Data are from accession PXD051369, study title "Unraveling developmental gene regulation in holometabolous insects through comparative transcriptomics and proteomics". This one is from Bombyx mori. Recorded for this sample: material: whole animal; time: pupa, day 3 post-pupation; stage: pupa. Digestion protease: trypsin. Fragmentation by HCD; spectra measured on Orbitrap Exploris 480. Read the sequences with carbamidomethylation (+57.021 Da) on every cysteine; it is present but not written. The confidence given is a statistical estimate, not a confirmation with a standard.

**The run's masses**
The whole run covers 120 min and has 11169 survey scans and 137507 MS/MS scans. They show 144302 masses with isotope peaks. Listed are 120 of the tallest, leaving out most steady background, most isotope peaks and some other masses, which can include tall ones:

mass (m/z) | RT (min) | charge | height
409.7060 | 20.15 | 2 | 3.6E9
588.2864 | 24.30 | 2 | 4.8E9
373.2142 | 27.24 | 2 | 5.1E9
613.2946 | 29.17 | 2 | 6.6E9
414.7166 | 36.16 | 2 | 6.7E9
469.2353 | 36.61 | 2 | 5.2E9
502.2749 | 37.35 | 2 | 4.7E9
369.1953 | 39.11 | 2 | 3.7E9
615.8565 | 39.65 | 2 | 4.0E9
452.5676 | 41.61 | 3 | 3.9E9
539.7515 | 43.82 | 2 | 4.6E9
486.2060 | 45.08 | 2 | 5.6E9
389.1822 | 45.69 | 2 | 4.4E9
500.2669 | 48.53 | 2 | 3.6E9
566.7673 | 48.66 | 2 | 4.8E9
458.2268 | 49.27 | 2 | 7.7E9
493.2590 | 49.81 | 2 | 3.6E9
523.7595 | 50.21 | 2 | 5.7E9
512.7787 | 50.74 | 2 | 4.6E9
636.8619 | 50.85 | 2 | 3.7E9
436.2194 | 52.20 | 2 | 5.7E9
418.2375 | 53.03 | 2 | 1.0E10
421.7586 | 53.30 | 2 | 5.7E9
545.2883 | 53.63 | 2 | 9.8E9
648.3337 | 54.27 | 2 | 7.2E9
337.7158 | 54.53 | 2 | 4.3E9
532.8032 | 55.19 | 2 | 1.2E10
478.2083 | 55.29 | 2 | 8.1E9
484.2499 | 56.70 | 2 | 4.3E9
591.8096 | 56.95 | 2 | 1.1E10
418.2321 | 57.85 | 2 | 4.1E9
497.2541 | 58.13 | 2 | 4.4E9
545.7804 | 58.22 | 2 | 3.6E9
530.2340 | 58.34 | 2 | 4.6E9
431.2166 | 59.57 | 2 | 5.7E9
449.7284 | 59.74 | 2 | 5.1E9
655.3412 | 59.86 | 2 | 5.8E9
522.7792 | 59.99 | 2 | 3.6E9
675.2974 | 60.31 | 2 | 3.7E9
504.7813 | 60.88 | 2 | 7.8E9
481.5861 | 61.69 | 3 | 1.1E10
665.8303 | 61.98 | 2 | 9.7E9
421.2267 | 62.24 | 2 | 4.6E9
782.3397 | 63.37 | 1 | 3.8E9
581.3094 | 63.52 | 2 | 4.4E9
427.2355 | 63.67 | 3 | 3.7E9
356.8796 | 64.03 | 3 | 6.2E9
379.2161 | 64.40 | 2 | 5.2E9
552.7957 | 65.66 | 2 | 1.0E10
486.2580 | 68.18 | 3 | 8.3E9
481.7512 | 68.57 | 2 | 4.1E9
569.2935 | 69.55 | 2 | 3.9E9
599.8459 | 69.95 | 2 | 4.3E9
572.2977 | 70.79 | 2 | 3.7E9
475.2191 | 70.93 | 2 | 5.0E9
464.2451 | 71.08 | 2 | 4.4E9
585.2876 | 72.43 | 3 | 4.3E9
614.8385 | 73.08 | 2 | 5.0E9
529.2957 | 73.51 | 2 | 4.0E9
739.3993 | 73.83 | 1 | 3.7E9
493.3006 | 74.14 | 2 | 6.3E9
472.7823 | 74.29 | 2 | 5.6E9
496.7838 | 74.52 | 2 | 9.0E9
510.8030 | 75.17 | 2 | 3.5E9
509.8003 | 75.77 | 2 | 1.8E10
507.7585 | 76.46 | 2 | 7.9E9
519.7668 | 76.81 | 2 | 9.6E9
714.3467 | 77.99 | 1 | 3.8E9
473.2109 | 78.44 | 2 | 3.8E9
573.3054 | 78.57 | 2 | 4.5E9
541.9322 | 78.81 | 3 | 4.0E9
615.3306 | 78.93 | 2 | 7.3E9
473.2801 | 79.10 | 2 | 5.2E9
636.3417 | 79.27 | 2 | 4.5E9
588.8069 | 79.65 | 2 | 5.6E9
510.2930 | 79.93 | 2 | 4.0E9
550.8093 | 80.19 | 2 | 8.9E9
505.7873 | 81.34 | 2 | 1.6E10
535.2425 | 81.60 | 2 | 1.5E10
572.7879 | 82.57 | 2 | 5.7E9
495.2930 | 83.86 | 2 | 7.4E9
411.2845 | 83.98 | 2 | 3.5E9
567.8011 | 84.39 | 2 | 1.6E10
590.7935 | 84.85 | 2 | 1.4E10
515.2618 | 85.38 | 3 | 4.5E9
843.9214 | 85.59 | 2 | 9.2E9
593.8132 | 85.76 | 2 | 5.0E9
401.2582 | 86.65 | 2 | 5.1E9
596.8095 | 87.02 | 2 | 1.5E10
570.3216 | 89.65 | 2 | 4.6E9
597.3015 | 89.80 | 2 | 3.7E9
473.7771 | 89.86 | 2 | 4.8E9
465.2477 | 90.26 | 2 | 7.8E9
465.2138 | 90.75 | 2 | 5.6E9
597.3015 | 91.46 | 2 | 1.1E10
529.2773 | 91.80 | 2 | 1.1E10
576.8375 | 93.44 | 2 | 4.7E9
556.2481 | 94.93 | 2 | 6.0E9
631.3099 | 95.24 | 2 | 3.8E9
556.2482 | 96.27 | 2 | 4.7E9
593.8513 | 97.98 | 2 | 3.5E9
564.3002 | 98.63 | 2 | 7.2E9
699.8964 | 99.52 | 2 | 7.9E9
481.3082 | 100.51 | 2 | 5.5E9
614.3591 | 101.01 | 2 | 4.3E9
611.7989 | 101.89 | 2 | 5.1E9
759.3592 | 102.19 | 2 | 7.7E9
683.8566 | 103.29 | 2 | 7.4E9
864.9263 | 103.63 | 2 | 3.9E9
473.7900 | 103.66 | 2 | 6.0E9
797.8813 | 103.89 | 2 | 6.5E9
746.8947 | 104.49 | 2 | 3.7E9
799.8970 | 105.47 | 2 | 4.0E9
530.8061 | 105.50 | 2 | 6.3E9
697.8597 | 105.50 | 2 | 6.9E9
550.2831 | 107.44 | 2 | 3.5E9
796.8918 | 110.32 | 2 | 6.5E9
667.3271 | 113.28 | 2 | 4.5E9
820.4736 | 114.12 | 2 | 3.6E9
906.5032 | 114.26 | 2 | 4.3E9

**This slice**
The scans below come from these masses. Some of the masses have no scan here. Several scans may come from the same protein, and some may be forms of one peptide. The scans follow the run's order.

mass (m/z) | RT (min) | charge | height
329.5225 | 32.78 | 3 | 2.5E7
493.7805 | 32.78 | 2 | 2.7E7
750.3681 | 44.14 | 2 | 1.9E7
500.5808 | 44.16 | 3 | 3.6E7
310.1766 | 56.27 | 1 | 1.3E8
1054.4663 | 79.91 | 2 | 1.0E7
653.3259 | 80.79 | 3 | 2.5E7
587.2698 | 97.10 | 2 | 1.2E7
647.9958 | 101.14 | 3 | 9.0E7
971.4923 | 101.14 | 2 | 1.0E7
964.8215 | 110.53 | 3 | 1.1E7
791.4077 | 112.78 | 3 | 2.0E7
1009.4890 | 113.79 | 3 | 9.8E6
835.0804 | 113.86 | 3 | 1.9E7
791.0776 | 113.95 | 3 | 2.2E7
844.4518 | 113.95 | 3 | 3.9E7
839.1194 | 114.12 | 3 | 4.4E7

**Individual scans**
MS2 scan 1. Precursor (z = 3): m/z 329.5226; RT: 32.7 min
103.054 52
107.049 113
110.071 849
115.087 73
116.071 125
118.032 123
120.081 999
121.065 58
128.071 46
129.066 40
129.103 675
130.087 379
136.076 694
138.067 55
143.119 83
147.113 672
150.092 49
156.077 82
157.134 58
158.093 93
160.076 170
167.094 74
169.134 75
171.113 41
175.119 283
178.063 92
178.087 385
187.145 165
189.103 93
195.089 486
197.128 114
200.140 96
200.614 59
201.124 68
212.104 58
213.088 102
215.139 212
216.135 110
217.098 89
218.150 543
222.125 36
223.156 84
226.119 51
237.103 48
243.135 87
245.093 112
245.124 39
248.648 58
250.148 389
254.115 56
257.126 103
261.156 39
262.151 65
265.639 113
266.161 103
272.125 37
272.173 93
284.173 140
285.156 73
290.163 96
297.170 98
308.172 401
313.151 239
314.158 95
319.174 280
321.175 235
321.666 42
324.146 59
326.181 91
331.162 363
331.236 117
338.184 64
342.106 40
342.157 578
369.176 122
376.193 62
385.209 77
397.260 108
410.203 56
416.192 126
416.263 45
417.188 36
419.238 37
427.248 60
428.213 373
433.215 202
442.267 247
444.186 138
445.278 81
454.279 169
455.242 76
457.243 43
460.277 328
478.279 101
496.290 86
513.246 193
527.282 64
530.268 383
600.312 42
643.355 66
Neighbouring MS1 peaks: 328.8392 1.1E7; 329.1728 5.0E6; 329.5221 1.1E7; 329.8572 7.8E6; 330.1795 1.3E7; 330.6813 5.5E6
Peptide call: SKDPVEIAK (firm, 99%)
Peak annotations:
| m/z | ion |
|---|---|
| 129.103 | y1-18 |
| 130.087 | y1-17 |
| 147.113 | y1 |
| 200.140 | y2-18 |
| 201.124 | y2-17 |
| 216.135 | b2 |
| 218.150 | y2 |
| 313.151 | b3-18 |
| 331.162 | b3 |
| 331.236 | y3 |
| 385.209 | b7^2+ |
| 410.203 | b4-18 |
| 428.213 | b4 |
| 442.267 | y4-18 |
| 460.277 | y4 |
| 527.282 | b5 |
Probable second peptide in the scan: FGHIPNGSR (3+), giving y1 175.119, y2 262.151, y3 319.174, b3 342.157, y4 433.215, b4 455.242, y5 530.268, y6 643.355

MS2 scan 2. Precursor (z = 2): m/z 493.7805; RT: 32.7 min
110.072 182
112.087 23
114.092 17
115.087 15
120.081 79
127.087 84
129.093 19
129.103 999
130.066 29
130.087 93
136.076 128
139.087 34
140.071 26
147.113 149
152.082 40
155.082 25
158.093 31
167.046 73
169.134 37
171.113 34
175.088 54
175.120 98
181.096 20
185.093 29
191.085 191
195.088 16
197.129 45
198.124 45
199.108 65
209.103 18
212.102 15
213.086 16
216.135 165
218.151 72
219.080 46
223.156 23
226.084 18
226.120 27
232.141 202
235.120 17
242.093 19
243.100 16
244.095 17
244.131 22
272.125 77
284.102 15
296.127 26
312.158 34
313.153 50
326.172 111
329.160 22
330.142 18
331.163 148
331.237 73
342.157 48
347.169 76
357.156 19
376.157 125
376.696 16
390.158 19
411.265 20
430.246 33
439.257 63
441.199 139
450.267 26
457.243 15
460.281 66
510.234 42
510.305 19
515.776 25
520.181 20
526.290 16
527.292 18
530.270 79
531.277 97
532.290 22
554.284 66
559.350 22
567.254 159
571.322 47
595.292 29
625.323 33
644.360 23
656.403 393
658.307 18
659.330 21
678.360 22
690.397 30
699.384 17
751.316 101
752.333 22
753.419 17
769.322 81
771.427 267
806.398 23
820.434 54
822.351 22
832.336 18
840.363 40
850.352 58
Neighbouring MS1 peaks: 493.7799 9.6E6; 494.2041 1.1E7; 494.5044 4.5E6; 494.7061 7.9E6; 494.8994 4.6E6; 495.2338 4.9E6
Same neutral mass as scan 1, in a different charge state and at about the same time. The peaks in common include scan 1's b2, b3, b5, y1, y2, y3 and y4.
Peptide call: SKDPVEIAK (firm, 99%)
Peak annotations:
| m/z | ion |
|---|---|
| 129.103 | y1-18 |
| 130.087 | y1-17 |
| 147.113 | y1 |
| 198.124 | b2-18 |
| 199.108 | b2-17 |
| 216.135 | b2 |
| 218.151 | y2 |
| 312.158 | int(DPV) |
| 313.153 | b3-18 |
| 326.172 | int(PVE) |
| 331.163 | b3 |
| 331.237 | y3 |
| 376.696 | b7-17^2+ |
| 439.257 | int(PVEI) |
| 441.199 | int(DPVE) |
| 450.267 | y8^2+ |
| 460.281 | y4 |
| 527.292 | b5 |
| 559.350 | y5 |
| 656.403 | y6 |
| 753.419 | y7-18 |
| 771.427 | y7 |

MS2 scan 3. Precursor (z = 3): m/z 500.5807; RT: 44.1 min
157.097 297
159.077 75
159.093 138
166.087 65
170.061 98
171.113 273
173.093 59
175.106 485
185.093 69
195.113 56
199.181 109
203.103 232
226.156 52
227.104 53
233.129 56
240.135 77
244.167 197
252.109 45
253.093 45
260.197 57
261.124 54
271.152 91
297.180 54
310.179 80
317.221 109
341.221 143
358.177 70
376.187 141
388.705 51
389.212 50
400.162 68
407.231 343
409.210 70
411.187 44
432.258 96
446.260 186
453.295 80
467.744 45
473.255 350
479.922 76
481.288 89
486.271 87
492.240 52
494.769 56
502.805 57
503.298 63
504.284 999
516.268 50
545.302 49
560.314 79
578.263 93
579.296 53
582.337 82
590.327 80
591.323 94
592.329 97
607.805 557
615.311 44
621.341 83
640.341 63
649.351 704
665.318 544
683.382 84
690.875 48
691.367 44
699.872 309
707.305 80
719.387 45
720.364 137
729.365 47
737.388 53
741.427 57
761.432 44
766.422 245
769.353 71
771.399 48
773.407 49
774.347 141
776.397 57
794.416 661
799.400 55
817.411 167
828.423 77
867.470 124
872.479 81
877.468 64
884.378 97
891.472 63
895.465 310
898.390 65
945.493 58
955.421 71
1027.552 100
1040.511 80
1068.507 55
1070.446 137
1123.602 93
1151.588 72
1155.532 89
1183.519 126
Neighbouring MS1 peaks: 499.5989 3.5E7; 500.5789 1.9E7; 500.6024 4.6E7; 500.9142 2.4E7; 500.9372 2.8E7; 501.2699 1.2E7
Peptide call: AVDGPDVREDEGLK (good, 90%)
Peak annotations:
| m/z | ion |
|---|---|
| 171.113 | b2 |
| 260.197 | y2 |
| 317.221 | y3 |
| 446.260 | y4 |
| 473.255 | y8^2+ |
| 579.296 | y10^2+ |
| 607.805 | y11^2+ |
| 665.318 | y12^2+ |
| 828.423 | y7-18 |
| 945.493 | y8 |
| 1155.532 | a11 |
| 1183.519 | b11 |
Probable second peptide in the scan: TTGGRPLPSEPPYK (3+), giving b2 203.103, y2 310.179, y3 407.231, y4 504.284, b7 683.382, y7 817.411, b9 867.470, y9 1027.552

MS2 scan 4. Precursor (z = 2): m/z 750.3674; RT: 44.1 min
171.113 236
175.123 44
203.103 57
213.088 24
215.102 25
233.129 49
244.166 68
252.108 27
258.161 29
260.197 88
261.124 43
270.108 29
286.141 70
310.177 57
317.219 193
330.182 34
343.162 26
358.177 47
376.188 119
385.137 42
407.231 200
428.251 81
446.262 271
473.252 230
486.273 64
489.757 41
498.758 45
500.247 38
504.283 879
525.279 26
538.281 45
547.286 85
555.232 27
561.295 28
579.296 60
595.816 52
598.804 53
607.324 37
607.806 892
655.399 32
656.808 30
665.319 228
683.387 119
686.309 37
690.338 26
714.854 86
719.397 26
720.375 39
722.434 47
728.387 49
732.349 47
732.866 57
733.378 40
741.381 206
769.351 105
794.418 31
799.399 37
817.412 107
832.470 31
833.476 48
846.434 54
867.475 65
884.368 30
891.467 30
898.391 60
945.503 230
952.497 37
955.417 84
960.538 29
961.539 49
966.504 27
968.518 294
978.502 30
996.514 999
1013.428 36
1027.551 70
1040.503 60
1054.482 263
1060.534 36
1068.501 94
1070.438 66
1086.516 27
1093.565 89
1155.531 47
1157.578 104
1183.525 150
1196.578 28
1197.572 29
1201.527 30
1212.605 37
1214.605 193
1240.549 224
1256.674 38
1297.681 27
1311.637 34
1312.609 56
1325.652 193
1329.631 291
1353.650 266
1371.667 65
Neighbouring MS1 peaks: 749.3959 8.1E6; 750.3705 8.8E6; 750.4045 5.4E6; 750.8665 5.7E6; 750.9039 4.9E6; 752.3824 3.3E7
Same neutral mass as scan 3, in a different charge state and at about the same time. The peaks in common include that scan's y2, y3, y4, y8, y8^2+, y10^2+, y11^2+ and y12^2+.
Peptide call: AVDGPDVREDEGLK (good, 90%)
Peak annotations:
| m/z | ion |
|---|---|
| 171.113 | b2 |
| 213.088 | int(PD) |
| 215.102 | int(VD) |
| 260.197 | y2 |
| 270.108 | int(DGP) |
| 286.141 | b3 |
| 317.219 | y3 |
| 343.162 | b4 |
| 385.137 | int(DGPD) |
| 428.251 | y4-18 |
| 446.262 | y4 |
| 473.252 | y8^2+ |
| 500.247 | int(DVRE) |
| 561.295 | y5 |
| 579.296 | y10^2+ |
| 598.804 | y11-18^2+ |
| 607.806 | y11^2+ |
| 656.808 | y12-17^2+ |
| 665.319 | y12^2+ |
| 690.338 | y6 |
| 714.854 | y13^2+ |
| 846.434 | y7 |
| 945.503 | y8 |
| 1054.482 | b10 |
| 1060.534 | y9 |
| 1155.531 | a11 |
| 1157.578 | y10 |
| 1183.525 | b11 |
| 1197.572 | y11-17 |
| 1214.605 | y11 |
| 1240.549 | b12 |
| 1312.609 | y12-17 |
| 1329.631 | y12 |

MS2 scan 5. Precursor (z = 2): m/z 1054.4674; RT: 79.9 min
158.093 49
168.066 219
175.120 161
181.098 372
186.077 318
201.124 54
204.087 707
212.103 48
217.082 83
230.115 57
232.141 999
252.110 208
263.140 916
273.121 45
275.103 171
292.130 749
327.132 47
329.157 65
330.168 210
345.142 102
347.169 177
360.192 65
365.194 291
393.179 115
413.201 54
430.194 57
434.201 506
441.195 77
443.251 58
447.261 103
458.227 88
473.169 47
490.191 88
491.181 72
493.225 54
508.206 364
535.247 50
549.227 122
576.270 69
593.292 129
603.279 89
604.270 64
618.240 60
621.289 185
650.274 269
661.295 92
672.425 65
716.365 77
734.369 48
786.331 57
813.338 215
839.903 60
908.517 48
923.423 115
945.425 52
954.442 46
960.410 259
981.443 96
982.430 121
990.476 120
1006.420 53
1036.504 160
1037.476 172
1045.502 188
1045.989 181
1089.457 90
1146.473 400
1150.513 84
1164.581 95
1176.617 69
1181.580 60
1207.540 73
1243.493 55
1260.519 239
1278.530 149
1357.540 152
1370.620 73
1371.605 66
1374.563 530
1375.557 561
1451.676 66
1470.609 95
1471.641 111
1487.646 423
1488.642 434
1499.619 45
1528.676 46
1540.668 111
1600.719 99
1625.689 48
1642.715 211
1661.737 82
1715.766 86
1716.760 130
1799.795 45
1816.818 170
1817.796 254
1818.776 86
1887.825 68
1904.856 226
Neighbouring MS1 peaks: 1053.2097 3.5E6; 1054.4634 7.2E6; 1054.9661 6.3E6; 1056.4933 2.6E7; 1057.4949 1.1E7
Peptide call: YQTDIINNGEFYTDSN[Deamidated]GR (firm, 99%)
Peak annotations:
| m/z | ion |
|---|---|
| 158.093 | y1-17 |
| 175.120 | y1 |
| 212.103 | int(QT-18) |
| 217.082 | int(TD) |
| 230.115 | int(QT) |
| 232.141 | y2 |
| 275.103 | b2-17 |
| 292.130 | b2 |
| 327.132 | int(QTD-18) |
| 329.157 | y3-18 |
| 330.168 | int(TDI) |
| 345.142 | int(QTD) |
| 347.169 | y3 |
| 393.179 | b3 |
| 434.201 | y4 |
| 443.251 | int(TDII) |
| 458.227 | int(QTDI) |
| 490.191 | b4-18 |
| 491.181 | b4-17 |
| 508.206 | b4 |
| 549.227 | y5 |
| 593.292 | a5 |
| 603.279 | b5-18 |
| 604.270 | b5-17 |
| 621.289 | b5 |
| 650.274 | y6 |
| 716.365 | b6-18 |
| 734.369 | b6 |
| 813.338 | y7 |
| 945.425 | b8-17 |
| 960.410 | y8 |
| 1089.457 | y9 |
| 1146.473 | y10 |
| 1243.493 | y11-17 |
| 1260.519 | y11 |
| 1357.540 | y12-17 |
| 1374.563 | y12 |
| 1375.557 | y12 iso1 |
| 1470.609 | y13-17 |
| 1487.646 | y13 |
| 1488.642 | y13 iso1 |
| 1600.719 | y14 |
| 1715.766 | y15 |
| 1716.760 | y15 iso1 |
| 1799.795 | y16-17 |
| 1816.818 | y16 |

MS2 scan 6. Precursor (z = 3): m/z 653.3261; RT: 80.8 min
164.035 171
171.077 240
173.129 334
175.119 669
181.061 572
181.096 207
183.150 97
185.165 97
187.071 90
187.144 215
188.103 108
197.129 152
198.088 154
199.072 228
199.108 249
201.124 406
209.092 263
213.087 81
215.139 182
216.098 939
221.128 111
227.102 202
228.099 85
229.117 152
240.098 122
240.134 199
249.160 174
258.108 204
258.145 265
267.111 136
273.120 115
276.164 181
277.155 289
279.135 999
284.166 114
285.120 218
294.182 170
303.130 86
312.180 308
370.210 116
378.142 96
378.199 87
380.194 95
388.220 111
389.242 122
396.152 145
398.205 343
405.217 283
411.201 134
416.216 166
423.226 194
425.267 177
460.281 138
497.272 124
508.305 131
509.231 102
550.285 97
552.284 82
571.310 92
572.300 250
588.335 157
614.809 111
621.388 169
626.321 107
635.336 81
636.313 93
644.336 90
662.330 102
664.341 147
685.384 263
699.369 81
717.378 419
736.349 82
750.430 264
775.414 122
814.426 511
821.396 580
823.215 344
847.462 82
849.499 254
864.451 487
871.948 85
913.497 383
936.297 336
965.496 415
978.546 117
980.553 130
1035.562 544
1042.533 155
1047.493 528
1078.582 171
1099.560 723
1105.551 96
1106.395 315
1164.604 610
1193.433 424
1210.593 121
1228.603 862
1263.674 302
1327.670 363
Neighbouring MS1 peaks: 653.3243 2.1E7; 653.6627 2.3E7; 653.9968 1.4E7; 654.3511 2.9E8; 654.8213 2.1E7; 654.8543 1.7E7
Peptide call: SQGGTSLVEGEVELM[Oxidation]LHR (firm, 99%)
Peak annotations:
| m/z | ion |
|---|---|
| 175.119 | y1 |
| 188.103 | a2 |
| 198.088 | b2-18 |
| 199.072 | b2-17 |
| 216.098 | b2 |
| 273.120 | b3 |
| 303.130 | int(GGTS) |
| 312.180 | y2 |
| 425.267 | y3 |
| 508.305 | y4-64 |
| 550.285 | y9^2+ |
| 572.300 | y4 |
| 614.809 | y10^2+ |
| 621.388 | y5-64 |
| 664.341 | y11^2+ |
| 685.384 | y5 |
| 750.430 | y6-64 |
| 814.426 | y6 |
| 849.499 | y7-64 |
| 871.948 | y16^2+ |
| 913.497 | y7 |
| 978.546 | y8-64 |
| 1035.562 | y9-64 |
| 1042.533 | y8 |
| 1099.560 | y9 |
| 1164.604 | y10-64 |
| 1210.593 | y10-18 |
| 1228.603 | y10 |
| 1263.674 | y11-64 |
| 1327.670 | y11 |
Probable second peptide in the scan: EPLTFEQALEK (2+), giving b2 227.102, y3 389.242, y4 460.281, y5 588.335, y6 717.378, y7 864.451, y8 965.496, y9 1078.582

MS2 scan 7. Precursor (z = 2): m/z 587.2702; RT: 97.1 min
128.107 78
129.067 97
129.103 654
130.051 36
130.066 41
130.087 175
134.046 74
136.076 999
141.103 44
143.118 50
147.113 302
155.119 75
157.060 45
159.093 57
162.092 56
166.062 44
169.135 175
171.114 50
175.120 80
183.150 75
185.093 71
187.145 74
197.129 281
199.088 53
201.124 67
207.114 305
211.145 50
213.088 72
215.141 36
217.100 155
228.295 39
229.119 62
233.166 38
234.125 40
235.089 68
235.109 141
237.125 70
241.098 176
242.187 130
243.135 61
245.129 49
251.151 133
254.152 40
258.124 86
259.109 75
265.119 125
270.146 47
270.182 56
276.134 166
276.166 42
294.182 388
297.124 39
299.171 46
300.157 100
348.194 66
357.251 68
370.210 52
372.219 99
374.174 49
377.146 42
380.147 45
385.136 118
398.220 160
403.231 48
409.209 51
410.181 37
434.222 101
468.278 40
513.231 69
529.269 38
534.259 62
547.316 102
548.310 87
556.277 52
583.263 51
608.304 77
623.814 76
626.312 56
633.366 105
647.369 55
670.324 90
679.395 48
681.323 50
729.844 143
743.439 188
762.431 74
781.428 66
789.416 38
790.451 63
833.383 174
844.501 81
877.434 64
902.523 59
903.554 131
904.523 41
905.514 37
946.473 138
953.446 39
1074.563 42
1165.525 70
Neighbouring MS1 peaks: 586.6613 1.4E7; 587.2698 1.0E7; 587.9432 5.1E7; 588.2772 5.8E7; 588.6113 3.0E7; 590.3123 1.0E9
Peptide call: SFIADIEYTD (tentative, 60%) or something unlisted (tentative, 40%)
Peak annotations:
| m/z | ion |
|---|---|
| 134.046 | y1 |
| 136.076 | immonium Y |
| 207.114 | a2 |
| 217.100 | b2-18 |
| 235.109 | b2 |
| 348.194 | b3 |
| 380.147 | y3-18 |
| 534.259 | b5 |
Probable second peptide in the scan: IHFPLATYAPVISAEK (3+), giving y1 147.113, b2 251.151, b3 398.220, y5 547.316, b6 679.395, y7 743.439

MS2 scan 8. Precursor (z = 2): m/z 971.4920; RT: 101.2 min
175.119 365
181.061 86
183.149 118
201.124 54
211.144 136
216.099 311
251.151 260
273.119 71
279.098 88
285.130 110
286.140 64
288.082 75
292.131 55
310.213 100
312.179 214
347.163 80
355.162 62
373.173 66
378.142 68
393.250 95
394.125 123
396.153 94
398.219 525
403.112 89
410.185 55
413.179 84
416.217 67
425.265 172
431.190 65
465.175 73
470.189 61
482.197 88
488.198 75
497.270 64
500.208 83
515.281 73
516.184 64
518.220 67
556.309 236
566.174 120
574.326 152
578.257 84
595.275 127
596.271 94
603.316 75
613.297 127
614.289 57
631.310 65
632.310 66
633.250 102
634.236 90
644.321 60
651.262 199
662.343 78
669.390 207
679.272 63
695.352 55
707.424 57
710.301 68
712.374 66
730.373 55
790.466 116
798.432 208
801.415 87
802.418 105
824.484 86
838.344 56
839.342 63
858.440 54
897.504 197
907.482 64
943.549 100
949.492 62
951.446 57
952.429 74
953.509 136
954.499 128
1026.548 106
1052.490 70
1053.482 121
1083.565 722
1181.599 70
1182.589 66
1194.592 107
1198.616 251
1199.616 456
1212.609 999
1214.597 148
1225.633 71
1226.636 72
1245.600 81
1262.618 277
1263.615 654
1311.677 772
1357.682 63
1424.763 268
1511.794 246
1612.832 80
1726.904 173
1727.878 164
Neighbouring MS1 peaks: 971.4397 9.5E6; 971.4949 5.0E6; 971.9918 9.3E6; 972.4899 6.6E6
Against scan 6, the neutral mass is about 15.99 Da lighter. The peaks in common include scan 6's b2, b3, y1, y2 and y3. Moved by the same mass: scan 6's y4 to 556.309, y5 to 669.390, y6 to 798.432, y7 to 897.504, y8 to 1026.548.
Peptide call: SQGGTSLVEGEVELMLHR (firm, 99%)
Peak annotations:
| m/z | ion |
|---|---|
| 175.119 | y1 |
| 201.124 | int(SL) |
| 216.099 | b2 |
| 251.151 | int(LH) |
| 273.119 | b3 |
| 286.140 | int(VEG) |
| 312.179 | y2 |
| 413.179 | b5-18 |
| 425.265 | y3 |
| 431.190 | b5 |
| 500.208 | b6-18 |
| 518.220 | b6 |
| 556.309 | y4 |
| 603.316 | a7 |
| 613.297 | b7-18 |
| 631.310 | b7 |
| 669.390 | y5 |
| 730.373 | b8 |
| 798.432 | y6 |
| 897.504 | y7 |
| 1026.548 | y8 |
| 1083.565 | y9 |
| 1194.592 | y10-18 |
| 1212.609 | y10 |
| 1311.677 | y11 |
| 1424.763 | y12 |
| 1511.794 | y13 |
| 1612.832 | y14 |

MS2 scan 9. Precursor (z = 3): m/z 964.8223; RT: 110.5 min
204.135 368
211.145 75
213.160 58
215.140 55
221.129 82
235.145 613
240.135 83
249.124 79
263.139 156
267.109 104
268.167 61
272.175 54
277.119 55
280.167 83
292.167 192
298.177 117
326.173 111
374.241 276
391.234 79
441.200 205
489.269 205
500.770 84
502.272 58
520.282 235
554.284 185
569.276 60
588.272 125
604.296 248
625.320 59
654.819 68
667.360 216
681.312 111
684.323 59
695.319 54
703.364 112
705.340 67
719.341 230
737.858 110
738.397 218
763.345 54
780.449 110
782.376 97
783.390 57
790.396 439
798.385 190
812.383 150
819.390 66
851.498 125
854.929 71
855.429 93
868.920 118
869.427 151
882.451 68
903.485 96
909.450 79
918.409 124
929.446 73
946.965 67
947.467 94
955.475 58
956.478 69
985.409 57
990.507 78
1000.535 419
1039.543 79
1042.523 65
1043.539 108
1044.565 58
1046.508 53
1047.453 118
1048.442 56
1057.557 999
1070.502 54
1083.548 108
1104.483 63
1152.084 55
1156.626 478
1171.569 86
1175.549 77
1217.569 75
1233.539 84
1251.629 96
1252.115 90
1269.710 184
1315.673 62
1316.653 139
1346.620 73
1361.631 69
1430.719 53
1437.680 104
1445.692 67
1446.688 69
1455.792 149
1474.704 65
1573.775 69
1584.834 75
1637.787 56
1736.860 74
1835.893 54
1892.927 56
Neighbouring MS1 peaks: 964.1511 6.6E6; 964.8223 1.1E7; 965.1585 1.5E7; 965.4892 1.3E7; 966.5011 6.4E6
Peptide call: VYKEFDFIEHEWLVGPISVDDGIGK (firm, 99%)
Peak annotations:
| m/z | ion |
|---|---|
| 204.135 | y2 |
| 211.145 | int(PI) |
| 213.160 | int(LV) |
| 235.145 | a2 |
| 249.124 | int(EF-28) |
| 263.139 | b2 |
| 267.109 | int(EH) |
| 268.167 | int(GPI) |
| 277.119 | int(EF) |
| 280.167 | int(PIS-18) |
| 292.167 | int(YK) |
| 298.177 | int(PIS) |
| 374.241 | y4 |
| 391.234 | b3 |
| 489.269 | y5 |
| 500.770 | y10^2+ |
| 502.272 | b4-18 |
| 520.282 | b4 |
| 604.296 | y6 |
| 654.819 | b10^2+ |
| 703.364 | y7 |
| 719.341 | b11^2+ |
| 782.376 | b6 |
| 790.396 | y8 |
| 812.383 | b12^2+ |
| 868.920 | b13^2+ |
| 869.427 | b13^2+ iso1 |
| 903.485 | y9 |
| 909.450 | b14-18^2+ |
| 929.446 | b7 |
| 946.965 | b15^2+ |
| 947.467 | b15^2+ iso1 |
| 1000.535 | y10 |
| 1039.543 | y11-18 |
| 1042.523 | b8 |
| 1057.557 | y11 |
| 1156.626 | y12 |
| 1171.569 | b9 |
| 1251.629 | y22^2+ |
| 1269.710 | y13 |
| 1315.673 | y23^2+ |
| 1437.680 | b11 |
| 1455.792 | y14 |
| 1584.834 | y15 |
| 1835.893 | b14 |
| 1892.927 | b15 |

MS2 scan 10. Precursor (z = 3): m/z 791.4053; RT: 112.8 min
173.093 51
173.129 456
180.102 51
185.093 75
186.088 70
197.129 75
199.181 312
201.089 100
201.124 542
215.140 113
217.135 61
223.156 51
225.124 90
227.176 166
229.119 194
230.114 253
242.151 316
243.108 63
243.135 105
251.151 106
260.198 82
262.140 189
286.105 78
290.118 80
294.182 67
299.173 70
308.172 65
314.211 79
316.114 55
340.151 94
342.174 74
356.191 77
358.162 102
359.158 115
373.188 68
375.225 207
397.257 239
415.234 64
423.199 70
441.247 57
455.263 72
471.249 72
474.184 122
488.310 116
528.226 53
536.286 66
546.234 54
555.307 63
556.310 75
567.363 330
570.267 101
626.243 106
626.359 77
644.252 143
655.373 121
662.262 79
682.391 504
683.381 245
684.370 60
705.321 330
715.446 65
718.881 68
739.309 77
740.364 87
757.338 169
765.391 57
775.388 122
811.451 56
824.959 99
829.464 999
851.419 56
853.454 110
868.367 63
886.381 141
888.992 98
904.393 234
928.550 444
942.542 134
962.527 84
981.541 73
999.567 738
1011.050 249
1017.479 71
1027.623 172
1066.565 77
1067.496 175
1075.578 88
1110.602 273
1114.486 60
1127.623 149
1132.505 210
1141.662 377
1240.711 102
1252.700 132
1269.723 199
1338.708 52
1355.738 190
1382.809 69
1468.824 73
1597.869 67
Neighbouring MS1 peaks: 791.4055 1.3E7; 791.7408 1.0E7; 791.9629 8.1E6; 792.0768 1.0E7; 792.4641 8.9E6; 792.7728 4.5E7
Peptide call: TGAEDSTIEIDLQGIFN[Deamidated]GIHIK (firm, 99%)
Peak annotations:
| m/z | ion |
|---|---|
| 230.114 | b3 |
| 260.198 | y2 |
| 299.173 | int(LQG) |
| 308.172 | int(GIH) |
| 316.114 | int(AED) |
| 340.151 | int(EID-18) |
| 358.162 | int(EID) |
| 359.158 | b4 |
| 397.257 | y3 |
| 415.234 | y7^2+ |
| 423.199 | int(N[Deamidated]GIH) |
| 471.249 | int(IEID) |
| 474.184 | b5 |
| 567.363 | y5 |
| 644.252 | b7-18 |
| 662.262 | b7 |
| 682.391 | y6 |
| 757.338 | b8-18 |
| 829.464 | y7 |
| 886.381 | b9-18 |
| 904.393 | b9 |
| 942.542 | y8 |
| 999.567 | y9 |
| 1017.479 | b10 |
| 1110.602 | y10-17 |
| 1114.486 | b11-18 |
| 1127.623 | y10 |
| 1132.505 | b11 |
| 1240.711 | y11 |
| 1338.708 | y12-17 |
| 1355.738 | y12 |
| 1468.824 | y13 |
| 1597.869 | y14 |

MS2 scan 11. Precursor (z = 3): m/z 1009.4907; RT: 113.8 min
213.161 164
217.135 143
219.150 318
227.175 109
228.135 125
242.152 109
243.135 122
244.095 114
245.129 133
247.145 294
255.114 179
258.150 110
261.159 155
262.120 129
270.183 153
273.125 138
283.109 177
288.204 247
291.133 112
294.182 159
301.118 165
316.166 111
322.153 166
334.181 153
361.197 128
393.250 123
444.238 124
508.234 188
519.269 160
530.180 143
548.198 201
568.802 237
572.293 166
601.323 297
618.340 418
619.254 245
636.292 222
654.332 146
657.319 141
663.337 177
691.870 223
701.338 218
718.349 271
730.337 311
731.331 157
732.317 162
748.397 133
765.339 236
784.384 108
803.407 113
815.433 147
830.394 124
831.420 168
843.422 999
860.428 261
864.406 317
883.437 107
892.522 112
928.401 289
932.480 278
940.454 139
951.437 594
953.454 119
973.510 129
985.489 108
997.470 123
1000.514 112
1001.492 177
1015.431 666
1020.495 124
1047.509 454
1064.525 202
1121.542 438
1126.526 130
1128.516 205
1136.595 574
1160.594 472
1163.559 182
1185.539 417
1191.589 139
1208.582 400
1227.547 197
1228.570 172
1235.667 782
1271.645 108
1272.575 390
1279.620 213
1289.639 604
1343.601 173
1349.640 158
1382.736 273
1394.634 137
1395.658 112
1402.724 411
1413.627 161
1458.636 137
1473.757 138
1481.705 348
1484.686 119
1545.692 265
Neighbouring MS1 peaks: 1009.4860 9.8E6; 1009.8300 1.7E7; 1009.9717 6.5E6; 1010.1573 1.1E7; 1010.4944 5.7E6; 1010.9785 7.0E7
Peptide call: SVFQMHLPPVVFVSDASGLSYEQWM[Oxidation]R (firm, 99%)
Peak annotations:
| m/z | ion |
|---|---|
| 294.182 | int(PPV) |
| 316.166 | b3-18 |
| 322.153 | y2 |
| 334.181 | b3 |
| 393.250 | int(PPVV) |
| 444.238 | y3-64 |
| 508.234 | y3 |
| 519.269 | b9^2+ |
| 568.802 | b10^2+ |
| 572.293 | y4-64 |
| 618.340 | b11^2+ |
| 636.292 | y4 |
| 691.870 | b12^2+ |
| 701.338 | y5-64 |
| 730.337 | b6 |
| 765.339 | y5 |
| 843.422 | b7 |
| 864.406 | y6-64 |
| 928.401 | y6 |
| 951.437 | y7-64 |
| 1015.431 | y7 |
| 1020.495 | b9-17 |
| 1064.525 | y8-64 |
| 1121.542 | y9-64 |
| 1128.516 | y8 |
| 1136.595 | b10 |
| 1185.539 | y9 |
| 1208.582 | y21-18^2+ |
| 1235.667 | b11 |
| 1272.575 | y10 |
| 1343.601 | y11 |
| 1382.736 | b12 |
| 1394.634 | y12-64 |
| 1458.636 | y12 |

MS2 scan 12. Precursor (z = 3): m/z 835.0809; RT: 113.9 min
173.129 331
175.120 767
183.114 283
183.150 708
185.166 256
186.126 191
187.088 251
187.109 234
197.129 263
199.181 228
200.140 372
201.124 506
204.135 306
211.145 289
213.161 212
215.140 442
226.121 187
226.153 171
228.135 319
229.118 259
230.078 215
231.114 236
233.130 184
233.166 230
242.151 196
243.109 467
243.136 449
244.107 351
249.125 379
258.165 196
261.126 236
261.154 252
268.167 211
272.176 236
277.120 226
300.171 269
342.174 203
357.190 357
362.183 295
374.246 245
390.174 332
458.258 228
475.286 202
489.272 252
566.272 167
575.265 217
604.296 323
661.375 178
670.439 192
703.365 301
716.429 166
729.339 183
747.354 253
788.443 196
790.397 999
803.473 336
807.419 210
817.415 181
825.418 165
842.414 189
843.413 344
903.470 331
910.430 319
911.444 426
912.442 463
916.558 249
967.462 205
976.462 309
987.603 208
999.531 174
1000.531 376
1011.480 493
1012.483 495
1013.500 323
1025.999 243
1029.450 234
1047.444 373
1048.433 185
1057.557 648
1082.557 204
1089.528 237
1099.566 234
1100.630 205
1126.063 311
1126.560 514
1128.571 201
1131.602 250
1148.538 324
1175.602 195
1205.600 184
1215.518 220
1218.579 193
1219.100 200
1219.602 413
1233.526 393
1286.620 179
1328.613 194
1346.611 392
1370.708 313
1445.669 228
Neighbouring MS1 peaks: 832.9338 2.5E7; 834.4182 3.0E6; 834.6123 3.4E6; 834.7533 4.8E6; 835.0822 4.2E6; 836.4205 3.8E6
Peptide call: EFDFIEHEWLVGPISVDDGIGK at M+1 (firm, 99%)
Peak annotations:
| m/z | ion |
|---|---|
| 186.126 | y2-18 |
| 187.109 | y2-17 |
| 204.135 | y2 |
| 228.135 | int(GIG) |
| 249.125 | a2 |
| 268.167 | int(GPI) |
| 277.120 | b2 |
| 489.272 | y5 |
| 566.272 | int(HEWL) |
| 604.296 | y6 |
| 703.365 | y7 |
| 790.397 | y8 |
| 1000.531 | y10 |
| 1047.444 | b8 |
| 1057.557 | y11 |
| 1215.518 | b9-18 |
| 1233.526 | b9 |
| 1346.611 | b10 |
| 1445.669 | b11 |

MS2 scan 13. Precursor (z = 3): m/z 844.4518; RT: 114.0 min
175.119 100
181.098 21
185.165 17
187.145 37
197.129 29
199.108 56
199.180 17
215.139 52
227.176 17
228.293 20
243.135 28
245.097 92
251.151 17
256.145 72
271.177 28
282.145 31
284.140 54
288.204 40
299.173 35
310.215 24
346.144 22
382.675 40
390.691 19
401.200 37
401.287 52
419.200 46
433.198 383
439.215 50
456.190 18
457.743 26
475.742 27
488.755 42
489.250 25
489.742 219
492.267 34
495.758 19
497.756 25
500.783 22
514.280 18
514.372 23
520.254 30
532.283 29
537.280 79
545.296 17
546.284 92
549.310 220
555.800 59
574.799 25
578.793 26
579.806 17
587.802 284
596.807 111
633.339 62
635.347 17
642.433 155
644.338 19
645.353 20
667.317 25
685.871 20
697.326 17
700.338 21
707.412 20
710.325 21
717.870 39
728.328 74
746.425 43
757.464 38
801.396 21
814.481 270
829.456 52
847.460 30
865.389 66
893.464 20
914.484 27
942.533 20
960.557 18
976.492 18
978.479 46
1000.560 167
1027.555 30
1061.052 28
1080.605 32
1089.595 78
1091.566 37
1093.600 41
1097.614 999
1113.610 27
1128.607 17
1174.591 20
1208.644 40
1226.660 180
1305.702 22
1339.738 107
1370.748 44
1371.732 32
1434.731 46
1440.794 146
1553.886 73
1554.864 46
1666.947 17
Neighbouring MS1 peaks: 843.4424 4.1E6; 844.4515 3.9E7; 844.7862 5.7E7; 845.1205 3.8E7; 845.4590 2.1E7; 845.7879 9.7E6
Peptide call: TPM[Oxidation]PDGLHLLTLEPWGDQILLR (firm, 99%)
Peak annotations:
| m/z | ion |
|---|---|
| 175.119 | y1 |
| 181.098 | b2-18 |
| 187.145 | int(LT-28) |
| 197.129 | int(LT-18) |
| 199.108 | b2 |
| 199.180 | int(LL-28) |
| 215.139 | int(LT) |
| 227.176 | int(LL) |
| 243.135 | int(LE) |
| 245.097 | int(PM[Oxidation]) |
| 251.151 | int(LH) |
| 256.145 | int(PW-28) |
| 271.177 | y2-17 |
| 282.145 | b3-64 |
| 284.140 | int(PW) |
| 288.204 | y2 |
| 346.144 | b3 |
| 401.287 | y3 |
| 433.198 | b8^2+ |
| 456.190 | int(PWGD) |
| 489.742 | b9^2+ |
| 492.267 | y8-17^2+ |
| 500.783 | y8^2+ |
| 514.372 | y4 |
| 520.254 | int(PDGLH) |
| 537.280 | b10-18^2+ |
| 546.284 | b10^2+ |
| 549.310 | y9^2+ |
| 587.802 | b11-18^2+ |
| 596.807 | b11^2+ |
| 633.339 | int(PDGLHL) |
| 642.433 | y5 |
| 644.338 | b12-18^2+ |
| 700.338 | a7 |
| 710.325 | b7-18 |
| 717.870 | b13^2+ |
| 728.328 | b7 |
| 757.464 | y6 |
| 801.396 | b8-64 |
| 814.481 | y7 |
| 865.389 | b8 |
| 978.479 | b9 |
| 1000.560 | y8 |
| 1027.555 | b10-64 |
| 1091.566 | b10 |
| 1093.600 | y19^2+ |
| 1097.614 | y9 |
| 1128.607 | b11-64 |
| 1174.591 | b11-18 |
| 1208.644 | y10-18 |
| 1226.660 | y10 |
| 1305.702 | b12 |
| 1339.738 | y11 |
| 1434.731 | b13 |
| 1440.794 | y12 |
| 1553.886 | y13 |
| 1666.947 | y14 |

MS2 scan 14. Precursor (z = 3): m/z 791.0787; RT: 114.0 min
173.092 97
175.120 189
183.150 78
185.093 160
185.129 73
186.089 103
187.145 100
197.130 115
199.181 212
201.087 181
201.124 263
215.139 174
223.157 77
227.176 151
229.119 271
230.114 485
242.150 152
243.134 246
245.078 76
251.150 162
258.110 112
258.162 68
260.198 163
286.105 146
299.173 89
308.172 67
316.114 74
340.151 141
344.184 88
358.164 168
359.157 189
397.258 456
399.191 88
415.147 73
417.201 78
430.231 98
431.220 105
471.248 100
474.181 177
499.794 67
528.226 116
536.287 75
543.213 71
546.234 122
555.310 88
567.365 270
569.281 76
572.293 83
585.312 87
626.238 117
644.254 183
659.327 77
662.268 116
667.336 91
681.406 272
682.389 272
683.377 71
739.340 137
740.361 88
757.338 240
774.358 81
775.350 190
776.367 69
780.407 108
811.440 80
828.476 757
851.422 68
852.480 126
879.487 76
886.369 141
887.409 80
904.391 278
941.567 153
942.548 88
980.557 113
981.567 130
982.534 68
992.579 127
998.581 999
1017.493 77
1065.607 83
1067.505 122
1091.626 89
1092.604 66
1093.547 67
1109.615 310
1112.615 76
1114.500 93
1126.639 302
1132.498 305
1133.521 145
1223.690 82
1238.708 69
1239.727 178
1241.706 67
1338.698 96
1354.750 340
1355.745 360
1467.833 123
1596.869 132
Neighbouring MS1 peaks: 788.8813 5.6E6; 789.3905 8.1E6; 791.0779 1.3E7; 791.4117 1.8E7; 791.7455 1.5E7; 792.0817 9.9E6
Against scan 10, the neutral mass is about 0.98 Da lighter. The peaks in common include scan 10's b4, b5, b7, b9, b11, y2, y3 and y5. Shifted by that mass: scan 10's y6 to 681.406, y7 to 828.476, y8 to 941.567, y9 to 998.581, y10 to 1126.639.
Peptide call: TGAEDSTIEIDLQGIFNGIHIK (firm, 99%)
Peak annotations:
| m/z | ion |
|---|---|
| 173.092 | int(AE-28) |
| 186.089 | int(QG) |
| 187.145 | int(TI-28) |
| 197.130 | int(TI-18) |
| 201.087 | int(AE) |
| 201.124 | int(ID-28) |
| 215.139 | int(TI) |
| 223.157 | int(IH-28) |
| 229.119 | int(ID) |
| 230.114 | b3 |
| 242.150 | int(LQ) |
| 243.134 | int(IE) |
| 245.078 | int(ED) |
| 251.150 | int(IH) |
| 258.110 | int(GAE) |
| 260.198 | y2 |
| 299.173 | int(LQG) |
| 308.172 | int(GIH) |
| 316.114 | int(AED) |
| 340.151 | int(EID-18) |
| 344.184 | int(TIE) |
| 358.164 | int(EID) |
| 359.157 | b4 |
| 397.258 | y3 |
| 417.201 | int(DSTI) |
| 471.248 | int(IEID) |
| 474.181 | b5 |
| 499.794 | y9^2+ |
| 555.310 | y10-17^2+ |
| 567.365 | y5 |
| 644.254 | b7-18 |
| 662.268 | b7 |
| 681.406 | y6 |
| 757.338 | b8-18 |
| 775.350 | b8 |
| 828.476 | y7 |
| 904.391 | b9 |
| 941.567 | y8 |
| 998.581 | y9 |
| 1109.615 | y10-17 |
| 1114.500 | b11-18 |
| 1126.639 | y10 |
| 1132.498 | b11 |
| 1239.727 | y11 |
| 1354.750 | y12 |
| 1355.745 | y12 iso1 |
| 1467.833 | y13 |
| 1596.869 | y14 |

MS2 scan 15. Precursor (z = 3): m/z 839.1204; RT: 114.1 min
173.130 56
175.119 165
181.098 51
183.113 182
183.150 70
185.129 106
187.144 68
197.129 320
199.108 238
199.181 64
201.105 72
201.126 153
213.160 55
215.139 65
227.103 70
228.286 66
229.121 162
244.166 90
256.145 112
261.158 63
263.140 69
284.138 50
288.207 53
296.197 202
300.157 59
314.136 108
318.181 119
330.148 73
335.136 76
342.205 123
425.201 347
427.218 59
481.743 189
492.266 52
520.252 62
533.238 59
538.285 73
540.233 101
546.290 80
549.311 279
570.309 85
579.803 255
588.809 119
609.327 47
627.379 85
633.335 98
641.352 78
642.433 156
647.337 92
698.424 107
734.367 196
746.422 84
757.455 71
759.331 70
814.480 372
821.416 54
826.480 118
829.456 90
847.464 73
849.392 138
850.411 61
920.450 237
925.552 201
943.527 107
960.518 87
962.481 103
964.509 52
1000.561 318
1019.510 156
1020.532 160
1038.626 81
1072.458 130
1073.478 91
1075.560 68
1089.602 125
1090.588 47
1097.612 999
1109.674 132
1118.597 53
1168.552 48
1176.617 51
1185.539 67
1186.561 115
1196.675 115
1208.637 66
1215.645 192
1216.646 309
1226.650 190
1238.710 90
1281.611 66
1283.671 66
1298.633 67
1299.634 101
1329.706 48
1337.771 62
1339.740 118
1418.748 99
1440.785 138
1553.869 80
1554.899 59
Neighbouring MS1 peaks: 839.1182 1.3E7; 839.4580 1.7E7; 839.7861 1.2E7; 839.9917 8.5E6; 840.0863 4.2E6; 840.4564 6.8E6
Against scan 13, the neutral mass is about 15.99 Da lighter. Shared peaks include scan 13's y7, y8, y9, y9^2+, y10, y11, y12 and y13. Shifted by that mass, divided by the ion's charge: that scan's b3 to 330.148, b8 to 849.392, b8^2+ to 425.201, b9 to 962.481, b9^2+ to 481.743.
Peptide call: TPMPDGLHLLTLEPWGDQILLR (firm, 99%)
Peak annotations:
| m/z | ion |
|---|---|
| 175.119 | y1 |
| 181.098 | b2-18 |
| 199.108 | b2 |
| 288.207 | y2 |
| 330.148 | b3 |
| 425.201 | b8^2+ |
| 481.743 | b9^2+ |
| 492.266 | y8-17^2+ |
| 520.252 | int(PDGLH) |
| 538.285 | b10^2+ |
| 549.311 | y9^2+ |
| 579.803 | b11-18^2+ |
| 588.809 | b11^2+ |
| 633.335 | int(PDGLHL) |
| 642.433 | y5 |
| 757.455 | y6 |
| 814.480 | y7 |
| 849.392 | b8 |
| 962.481 | b9 |
| 1000.561 | y8 |
| 1075.560 | b10 |
| 1097.612 | y9 |
| 1176.617 | b11 |
| 1208.637 | y10-18 |
| 1226.650 | y10 |
| 1339.740 | y11 |
| 1418.748 | b13 |
| 1440.785 | y12 |
| 1553.869 | y13 |

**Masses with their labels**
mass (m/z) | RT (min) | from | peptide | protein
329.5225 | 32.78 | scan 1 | SKDPVEIAK | Alpha-mannosidase (A0A8R2QWV3)
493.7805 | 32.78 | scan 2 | SKDPVEIAK | Alpha-mannosidase (A0A8R2QWV3)
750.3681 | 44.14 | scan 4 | AVDGPDVREDEGLK | Alpha-mannosidase (A0A8R2QWV3)
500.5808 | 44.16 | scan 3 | AVDGPDVREDEGLK | Alpha-mannosidase (A0A8R2QWV3)
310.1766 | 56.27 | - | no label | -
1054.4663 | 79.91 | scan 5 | YQTDIINNGEFYTDSN[Deamidated]GR | Alpha-mannosidase (A0A8R2QWV3)
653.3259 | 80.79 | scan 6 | SQGGTSLVEGEVELM[Oxidation]LHR | Alpha-mannosidase (A0A8R2QWV3)
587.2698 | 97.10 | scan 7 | SFIADIEYTD (uncertain) | Alpha-mannosidase (A0A8R2QWV3), if the peptide is right
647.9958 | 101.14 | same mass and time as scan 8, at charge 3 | SQGGTSLVEGEVELMLHR | Alpha-mannosidase (A0A8R2QWV3)
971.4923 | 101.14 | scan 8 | SQGGTSLVEGEVELMLHR | Alpha-mannosidase (A0A8R2QWV3)
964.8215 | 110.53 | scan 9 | VYKEFDFIEHEWLVGPISVDDGIGK | Alpha-mannosidase (A0A8R2QWV3)
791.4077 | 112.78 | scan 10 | TGAEDSTIEIDLQGIFN[Deamidated]GIHIK | Alpha-mannosidase (A0A8R2QWV3)
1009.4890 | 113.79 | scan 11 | SVFQMHLPPVVFVSDASGLSYEQWM[Oxidation]R | Alpha-mannosidase (A0A8R2QWV3)
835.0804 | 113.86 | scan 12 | EFDFIEHEWLVGPISVDDGIGK at M+1 | Alpha-mannosidase (A0A8R2QWV3)
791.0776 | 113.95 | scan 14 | TGAEDSTIEIDLQGIFNGIHIK | Alpha-mannosidase (A0A8R2QWV3)
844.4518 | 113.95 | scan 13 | TPM[Oxidation]PDGLHLLTLEPWGDQILLR | Alpha-mannosidase (A0A8R2QWV3)
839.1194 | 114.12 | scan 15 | TPMPDGLHLLTLEPWGDQILLR | Alpha-mannosidase (A0A8R2QWV3)

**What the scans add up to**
- Scans 1, 2, 3, 4, 5, 6, 8, 9, 10, 11, 12, 13, 14 and 15: 9 peptides of Alpha-mannosidase (A0A8R2QWV3). These scans cover residues 722-746, 752-769, 816-833, 867-901, 911-932, 938-959 and 1003-1016 of its 1035 residues. Scan 7 may belong here too.